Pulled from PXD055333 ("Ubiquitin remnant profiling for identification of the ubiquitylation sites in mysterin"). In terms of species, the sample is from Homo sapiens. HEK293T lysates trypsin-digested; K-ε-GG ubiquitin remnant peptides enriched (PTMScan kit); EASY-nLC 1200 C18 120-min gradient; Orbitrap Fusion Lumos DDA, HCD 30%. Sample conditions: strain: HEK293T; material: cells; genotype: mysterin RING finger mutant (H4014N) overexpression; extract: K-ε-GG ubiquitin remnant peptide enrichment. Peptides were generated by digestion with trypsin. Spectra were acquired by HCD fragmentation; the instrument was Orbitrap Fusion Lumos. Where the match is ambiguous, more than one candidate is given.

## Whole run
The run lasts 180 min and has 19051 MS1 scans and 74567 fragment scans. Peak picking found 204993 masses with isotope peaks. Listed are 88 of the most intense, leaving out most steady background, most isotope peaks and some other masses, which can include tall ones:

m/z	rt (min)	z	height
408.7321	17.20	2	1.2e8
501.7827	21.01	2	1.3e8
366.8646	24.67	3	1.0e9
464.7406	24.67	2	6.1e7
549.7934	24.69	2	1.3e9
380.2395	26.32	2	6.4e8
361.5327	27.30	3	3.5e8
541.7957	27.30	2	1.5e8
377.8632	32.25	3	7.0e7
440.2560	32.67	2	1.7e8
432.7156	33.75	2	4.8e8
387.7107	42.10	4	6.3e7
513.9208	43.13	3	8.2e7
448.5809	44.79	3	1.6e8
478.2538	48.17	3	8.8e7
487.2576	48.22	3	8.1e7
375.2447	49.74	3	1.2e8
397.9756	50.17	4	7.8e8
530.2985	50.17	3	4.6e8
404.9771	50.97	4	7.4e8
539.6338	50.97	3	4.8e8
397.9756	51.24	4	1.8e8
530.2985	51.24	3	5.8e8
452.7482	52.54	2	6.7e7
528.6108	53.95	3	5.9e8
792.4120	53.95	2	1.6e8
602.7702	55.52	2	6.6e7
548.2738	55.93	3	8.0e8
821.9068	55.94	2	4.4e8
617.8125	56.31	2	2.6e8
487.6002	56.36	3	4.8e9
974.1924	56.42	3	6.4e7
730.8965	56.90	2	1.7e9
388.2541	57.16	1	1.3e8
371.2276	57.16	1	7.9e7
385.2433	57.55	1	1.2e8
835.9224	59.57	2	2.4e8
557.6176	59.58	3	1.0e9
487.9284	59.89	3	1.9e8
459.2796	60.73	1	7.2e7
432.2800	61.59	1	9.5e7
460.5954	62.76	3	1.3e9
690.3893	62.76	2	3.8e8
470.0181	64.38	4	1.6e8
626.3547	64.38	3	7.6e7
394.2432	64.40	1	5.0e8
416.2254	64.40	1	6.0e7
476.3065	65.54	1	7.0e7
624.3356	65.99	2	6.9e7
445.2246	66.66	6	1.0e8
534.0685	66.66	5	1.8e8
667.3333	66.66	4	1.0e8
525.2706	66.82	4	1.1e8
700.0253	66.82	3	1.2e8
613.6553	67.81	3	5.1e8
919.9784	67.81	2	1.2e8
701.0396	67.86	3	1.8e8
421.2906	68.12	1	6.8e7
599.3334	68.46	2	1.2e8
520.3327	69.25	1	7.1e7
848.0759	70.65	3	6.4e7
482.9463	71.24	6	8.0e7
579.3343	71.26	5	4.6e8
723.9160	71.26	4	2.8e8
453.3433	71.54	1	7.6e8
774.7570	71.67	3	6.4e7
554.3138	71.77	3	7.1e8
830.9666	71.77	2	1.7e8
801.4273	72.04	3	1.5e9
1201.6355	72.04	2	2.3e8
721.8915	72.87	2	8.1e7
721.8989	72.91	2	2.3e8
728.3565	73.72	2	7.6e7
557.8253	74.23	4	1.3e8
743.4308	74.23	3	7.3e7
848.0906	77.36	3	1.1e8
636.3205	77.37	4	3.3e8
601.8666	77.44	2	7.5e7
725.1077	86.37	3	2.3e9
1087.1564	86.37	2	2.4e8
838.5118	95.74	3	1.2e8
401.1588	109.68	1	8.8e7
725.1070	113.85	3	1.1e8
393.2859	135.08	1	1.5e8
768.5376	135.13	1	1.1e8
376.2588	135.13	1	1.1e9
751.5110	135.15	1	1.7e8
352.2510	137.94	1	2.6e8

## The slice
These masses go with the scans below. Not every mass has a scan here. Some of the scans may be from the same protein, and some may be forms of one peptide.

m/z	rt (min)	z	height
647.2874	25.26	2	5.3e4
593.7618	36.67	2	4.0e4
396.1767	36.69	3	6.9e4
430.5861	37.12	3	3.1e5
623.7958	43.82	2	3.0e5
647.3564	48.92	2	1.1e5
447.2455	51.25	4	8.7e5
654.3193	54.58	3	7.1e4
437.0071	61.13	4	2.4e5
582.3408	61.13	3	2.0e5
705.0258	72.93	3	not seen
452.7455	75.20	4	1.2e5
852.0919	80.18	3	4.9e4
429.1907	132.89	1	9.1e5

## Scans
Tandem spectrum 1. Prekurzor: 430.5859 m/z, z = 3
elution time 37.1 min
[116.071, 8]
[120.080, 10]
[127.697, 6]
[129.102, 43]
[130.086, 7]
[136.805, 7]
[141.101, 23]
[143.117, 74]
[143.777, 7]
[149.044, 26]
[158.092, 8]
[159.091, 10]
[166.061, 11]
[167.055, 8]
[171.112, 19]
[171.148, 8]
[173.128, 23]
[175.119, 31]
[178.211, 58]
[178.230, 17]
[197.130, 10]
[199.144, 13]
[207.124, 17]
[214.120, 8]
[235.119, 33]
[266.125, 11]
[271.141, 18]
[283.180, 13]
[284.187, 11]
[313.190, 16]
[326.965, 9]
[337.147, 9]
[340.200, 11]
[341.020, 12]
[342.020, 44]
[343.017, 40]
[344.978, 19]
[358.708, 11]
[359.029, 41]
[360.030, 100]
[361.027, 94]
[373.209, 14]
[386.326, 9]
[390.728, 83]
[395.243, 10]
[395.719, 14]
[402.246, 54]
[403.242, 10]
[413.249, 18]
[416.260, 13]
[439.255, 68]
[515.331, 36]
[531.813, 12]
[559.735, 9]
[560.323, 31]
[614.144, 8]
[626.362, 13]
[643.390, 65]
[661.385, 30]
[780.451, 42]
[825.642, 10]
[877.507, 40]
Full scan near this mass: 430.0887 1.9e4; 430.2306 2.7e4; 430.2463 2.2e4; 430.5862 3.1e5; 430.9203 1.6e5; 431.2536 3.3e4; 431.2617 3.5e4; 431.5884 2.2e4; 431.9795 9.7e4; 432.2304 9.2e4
Peak identities:
y1 +R: 175.119
y4 +GGI: 402.246
y5 +I: 515.331
y6 +Q: 643.390
y7 +H: 780.451
y7++: 390.728
y8 +P: 877.507
y8++: 439.255
y9++ +K(+114.04): 560.323
b2 +AV: 171.112
b3 +K(+114.04): 413.249
y1-NH3: 158.092
y6-NH3: 626.362
b3-H2O: 395.243
a2: 143.117
Leading candidate: AVK(+114.04)PHQIGGIR - 0.99
Source protein: Helicase ARIP4 (RAD54L2, Q9Y4B4)

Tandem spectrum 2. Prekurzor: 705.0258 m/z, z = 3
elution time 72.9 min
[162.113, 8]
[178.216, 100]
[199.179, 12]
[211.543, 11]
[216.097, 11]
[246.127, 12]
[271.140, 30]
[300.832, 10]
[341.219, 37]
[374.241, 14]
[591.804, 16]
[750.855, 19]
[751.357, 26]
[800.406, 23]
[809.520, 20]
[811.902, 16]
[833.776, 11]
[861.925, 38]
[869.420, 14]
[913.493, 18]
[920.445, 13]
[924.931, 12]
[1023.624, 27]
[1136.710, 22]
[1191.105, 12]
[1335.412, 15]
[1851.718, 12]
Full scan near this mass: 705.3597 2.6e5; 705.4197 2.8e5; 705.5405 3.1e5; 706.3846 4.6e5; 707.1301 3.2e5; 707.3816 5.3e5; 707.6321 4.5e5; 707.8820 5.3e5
Peak identities:
y4: 374.241
y8: 800.406
y9 +L: 913.493
y17++: 861.925
b7: 869.420
Leading candidate: FK(+114.04)TSSGFGC(+57.02)ILAHSMGLGK picked at isotope +1 - 0.85
Source protein: Helicase ARIP4 (RAD54L2, Q9Y4B4)

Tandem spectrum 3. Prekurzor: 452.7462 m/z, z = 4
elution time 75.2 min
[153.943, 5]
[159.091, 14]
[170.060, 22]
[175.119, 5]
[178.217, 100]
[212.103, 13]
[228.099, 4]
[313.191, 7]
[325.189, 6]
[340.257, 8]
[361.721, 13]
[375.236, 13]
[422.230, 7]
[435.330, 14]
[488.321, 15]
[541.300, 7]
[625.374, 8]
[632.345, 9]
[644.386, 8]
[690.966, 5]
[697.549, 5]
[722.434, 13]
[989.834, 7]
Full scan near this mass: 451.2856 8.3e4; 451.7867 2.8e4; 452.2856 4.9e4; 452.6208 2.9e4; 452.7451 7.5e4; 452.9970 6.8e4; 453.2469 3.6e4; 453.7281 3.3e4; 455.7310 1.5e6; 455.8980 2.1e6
Peak identities:
y1 +R: 175.119
y3 +SL: 375.236
y4 +L: 488.321
y5 +H: 625.374
y5++: 313.191
y6 +P: 722.434
y6++: 361.721
y11++: 632.345
y15+++: 541.300
Imm-W: 159.091
Leading candidate: WASSLHGSLFPHLSLR - 0.90
Source protein: Aladin (AAAS, Q9NRG9)

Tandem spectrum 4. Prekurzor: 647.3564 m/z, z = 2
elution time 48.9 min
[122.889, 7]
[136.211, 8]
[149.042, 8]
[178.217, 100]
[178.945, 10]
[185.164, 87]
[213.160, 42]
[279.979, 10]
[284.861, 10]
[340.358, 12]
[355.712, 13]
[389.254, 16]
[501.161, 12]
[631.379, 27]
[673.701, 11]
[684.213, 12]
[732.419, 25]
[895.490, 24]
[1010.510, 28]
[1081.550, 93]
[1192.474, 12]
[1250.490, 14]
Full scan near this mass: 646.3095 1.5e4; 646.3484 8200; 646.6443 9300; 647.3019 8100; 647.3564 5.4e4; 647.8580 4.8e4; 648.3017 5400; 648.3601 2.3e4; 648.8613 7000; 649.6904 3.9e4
Peak identities:
y2 +K(+114.04)K: 389.254
y4 +LE: 631.379
y5 +T: 732.419
y6 +Y: 895.490
y7 +D: 1010.510
y8 +A: 1081.550
b2 +LV: 213.160
a2: 185.164
Leading candidate: LVADYTLEK(+114.04)K - 0.80; alternatively LVADYTLEKK(+114.04) - 0.20
Source protein: Helicase ARIP4 (RAD54L2, Q9Y4B4)

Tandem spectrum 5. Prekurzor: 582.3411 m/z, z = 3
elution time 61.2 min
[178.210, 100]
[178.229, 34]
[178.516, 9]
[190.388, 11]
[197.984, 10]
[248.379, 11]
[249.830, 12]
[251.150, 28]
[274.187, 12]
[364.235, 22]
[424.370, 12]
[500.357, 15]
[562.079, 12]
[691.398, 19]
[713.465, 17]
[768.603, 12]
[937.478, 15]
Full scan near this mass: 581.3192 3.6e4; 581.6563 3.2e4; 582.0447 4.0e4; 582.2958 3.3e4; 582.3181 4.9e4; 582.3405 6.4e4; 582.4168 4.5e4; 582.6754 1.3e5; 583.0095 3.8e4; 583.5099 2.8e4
Peak identities:
y2 +VR: 274.187
y4 +IL: 500.357
y6 +NV: 713.465
y11++: 691.398
b2 +IH: 251.150
b3 +L: 364.235
Leading candidate: IHLPAK(+114.04)EENVILVR - 0.90
Source protein: Helicase ARIP4 (RAD54L2, Q9Y4B4)

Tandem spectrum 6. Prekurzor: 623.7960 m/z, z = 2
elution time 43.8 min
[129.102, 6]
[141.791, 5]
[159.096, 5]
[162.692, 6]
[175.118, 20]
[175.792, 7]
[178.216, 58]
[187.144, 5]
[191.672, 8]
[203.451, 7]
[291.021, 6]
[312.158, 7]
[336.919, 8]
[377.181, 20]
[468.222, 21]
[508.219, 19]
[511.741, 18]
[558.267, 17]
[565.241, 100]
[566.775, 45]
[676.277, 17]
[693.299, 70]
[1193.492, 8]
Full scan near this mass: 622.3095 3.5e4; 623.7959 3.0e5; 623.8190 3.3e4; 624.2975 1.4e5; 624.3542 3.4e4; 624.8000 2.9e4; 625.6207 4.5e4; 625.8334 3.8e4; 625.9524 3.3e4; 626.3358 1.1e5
Peak identities:
y1 +R: 175.118
y3 +SD: 377.181
y4 +M: 508.219
y5 +G: 565.241
y6 +Q: 693.299
y7++ +K(+114.04): 468.222
y8++ +S: 511.741
b3 +(-17.03)-QIS: 312.158
y6-NH3: 676.277
Leading candidate: (-17.03)-QISK(+114.04)QGMSDR - 0.99
Source protein: Helicase ARIP4 (RAD54L2, Q9Y4B4)

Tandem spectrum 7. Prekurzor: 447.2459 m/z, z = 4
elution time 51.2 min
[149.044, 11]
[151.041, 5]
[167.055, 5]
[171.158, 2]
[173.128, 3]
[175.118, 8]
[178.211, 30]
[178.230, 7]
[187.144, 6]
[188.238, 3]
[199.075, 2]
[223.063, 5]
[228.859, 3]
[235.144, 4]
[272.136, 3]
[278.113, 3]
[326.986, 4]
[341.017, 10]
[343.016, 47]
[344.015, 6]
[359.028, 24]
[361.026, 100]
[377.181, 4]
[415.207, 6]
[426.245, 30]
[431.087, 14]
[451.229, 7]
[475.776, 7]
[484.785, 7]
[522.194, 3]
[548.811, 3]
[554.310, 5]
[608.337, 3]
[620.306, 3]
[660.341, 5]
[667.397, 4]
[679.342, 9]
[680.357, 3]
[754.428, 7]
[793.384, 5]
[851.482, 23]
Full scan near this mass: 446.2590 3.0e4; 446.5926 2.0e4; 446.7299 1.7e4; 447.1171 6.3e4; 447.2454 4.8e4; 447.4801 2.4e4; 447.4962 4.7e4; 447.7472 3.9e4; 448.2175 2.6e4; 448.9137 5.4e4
Peak identities:
y1 +R: 175.118
y3 +K(+114.04)H: 554.310
y4 +L: 667.397
y5 +S: 754.428
y6 +P: 851.482
y6++: 426.245
y7++ +V: 475.776
b3 +VYN: 377.181
a2: 235.144
Leading candidate: VYNASSTIVPSLK(+114.04)HR - 0.99
Source protein: Aladin (AAAS, Q9NRG9)

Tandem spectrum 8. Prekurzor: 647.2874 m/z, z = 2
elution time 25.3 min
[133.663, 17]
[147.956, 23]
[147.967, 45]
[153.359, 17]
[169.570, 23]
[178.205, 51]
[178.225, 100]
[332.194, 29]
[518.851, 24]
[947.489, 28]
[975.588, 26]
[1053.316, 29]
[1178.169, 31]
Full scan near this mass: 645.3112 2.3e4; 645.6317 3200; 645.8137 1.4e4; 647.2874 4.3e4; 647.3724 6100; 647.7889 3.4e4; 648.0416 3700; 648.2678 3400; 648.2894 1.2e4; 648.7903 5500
Peak identities:
y4: 332.194
y9: 947.489
Leading candidate: C(+57.02)GEGK(+114.04)GC(+57.02)VGGAK - 0.55
Source protein: Aladin (AAAS, Q9NRG9), if the peptide is right

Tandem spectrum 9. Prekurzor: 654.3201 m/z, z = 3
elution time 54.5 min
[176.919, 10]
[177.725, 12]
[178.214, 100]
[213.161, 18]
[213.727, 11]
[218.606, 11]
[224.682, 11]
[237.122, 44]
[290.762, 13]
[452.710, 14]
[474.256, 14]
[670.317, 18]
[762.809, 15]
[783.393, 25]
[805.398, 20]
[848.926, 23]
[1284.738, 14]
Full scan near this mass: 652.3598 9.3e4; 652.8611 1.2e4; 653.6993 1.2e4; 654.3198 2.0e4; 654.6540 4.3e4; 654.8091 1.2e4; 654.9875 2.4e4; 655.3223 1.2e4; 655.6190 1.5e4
Peak identities:
y6: 670.317
y7 +L: 783.393
y13++: 805.398
y14++ +S: 848.926
a2: 237.122
Leading candidate: TYSPK(+114.04)C(+57.02)DLVLDAAHEK - 0.90
Source protein: Ataxin-2 (ATXN2, Q99700)

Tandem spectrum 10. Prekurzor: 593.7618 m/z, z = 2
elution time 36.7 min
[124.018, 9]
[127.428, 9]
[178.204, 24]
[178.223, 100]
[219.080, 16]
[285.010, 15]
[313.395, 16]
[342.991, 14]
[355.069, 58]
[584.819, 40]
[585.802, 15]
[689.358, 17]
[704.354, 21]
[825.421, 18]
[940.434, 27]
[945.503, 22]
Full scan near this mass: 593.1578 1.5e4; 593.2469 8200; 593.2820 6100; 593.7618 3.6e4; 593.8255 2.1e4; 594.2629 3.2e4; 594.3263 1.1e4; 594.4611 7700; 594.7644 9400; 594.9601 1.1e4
Peak identities:
y6: 825.421
y7 +D: 940.434
a2: 219.080
Leading candidate: DMDSSYAK(+114.04)R - 0.90
Source protein: Ataxin-2 (ATXN2, Q99700)

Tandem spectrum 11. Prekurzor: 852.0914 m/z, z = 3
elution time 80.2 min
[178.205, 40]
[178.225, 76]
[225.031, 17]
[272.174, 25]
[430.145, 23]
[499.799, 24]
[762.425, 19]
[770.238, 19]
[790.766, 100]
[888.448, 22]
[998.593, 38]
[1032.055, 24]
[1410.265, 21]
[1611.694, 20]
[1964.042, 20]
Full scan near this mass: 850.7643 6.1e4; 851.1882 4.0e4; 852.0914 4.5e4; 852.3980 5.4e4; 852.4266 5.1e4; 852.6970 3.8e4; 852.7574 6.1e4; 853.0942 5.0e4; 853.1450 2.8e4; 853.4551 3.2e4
Peak identities:
y9: 998.593
y9++: 499.799
b4: 430.145
Leading candidate: (-17.03)-QC(+57.02)TGVWNQK(+114.04)DELPIEVDLGKK - 0.60
Source protein: E3 ubiquitin-protein transferase RMND5A (RMND5A, Q9H871), if the peptide is right

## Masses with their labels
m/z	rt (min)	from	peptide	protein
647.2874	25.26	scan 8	C(+57.02)GEGK(+114.04)GC(+57.02)VGGAK (uncertain)	AAAS, if the peptide is right
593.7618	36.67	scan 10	DMDSSYAK(+114.04)R	ATXN2
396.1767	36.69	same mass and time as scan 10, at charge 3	DMDSSYAK(+114.04)R	ATXN2
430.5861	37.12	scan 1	AVK(+114.04)PHQIGGIR	RAD54L2
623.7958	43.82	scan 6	(-17.03)-QISK(+114.04)QGMSDR	RAD54L2
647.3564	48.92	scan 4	LVADYTLEK(+114.04)K (site uncertain)	RAD54L2
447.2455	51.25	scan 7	VYNASSTIVPSLK(+114.04)HR	AAAS
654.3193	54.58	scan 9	TYSPK(+114.04)C(+57.02)DLVLDAAHEK	ATXN2
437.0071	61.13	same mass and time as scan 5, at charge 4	IHLPAK(+114.04)EENVILVR	RAD54L2
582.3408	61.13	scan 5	IHLPAK(+114.04)EENVILVR	RAD54L2
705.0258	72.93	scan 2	FK(+114.04)TSSGFGC(+57.02)ILAHSMGLGK picked at isotope +1	RAD54L2
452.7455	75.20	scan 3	WASSLHGSLFPHLSLR	AAAS
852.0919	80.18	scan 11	(-17.03)-QC(+57.02)TGVWNQK(+114.04)DELPIEVDLGKK (uncertain)	RMND5A, if the peptide is right
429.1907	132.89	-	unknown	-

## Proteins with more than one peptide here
- Scans 1, 2, 4, 5 and 6: 5 peptides of Helicase ARIP4 (RAD54L2, Q9Y4B4). These scans cover residues 270-280, 293-311, 569-582, 864-873 and 878-887 of its 1467 residues.
- Scans 3 and 7: 2 peptides of Aladin (AAAS, Q9NRG9). These scans cover residues 120-135 and 177-191 of its 546 residues. Scan 8 may belong here too.
- Scans 9 and 10: 2 peptides of Ataxin-2 (ATXN2, Q99700). These scans cover residues 296-311 and 342-350 of its 1313 residues.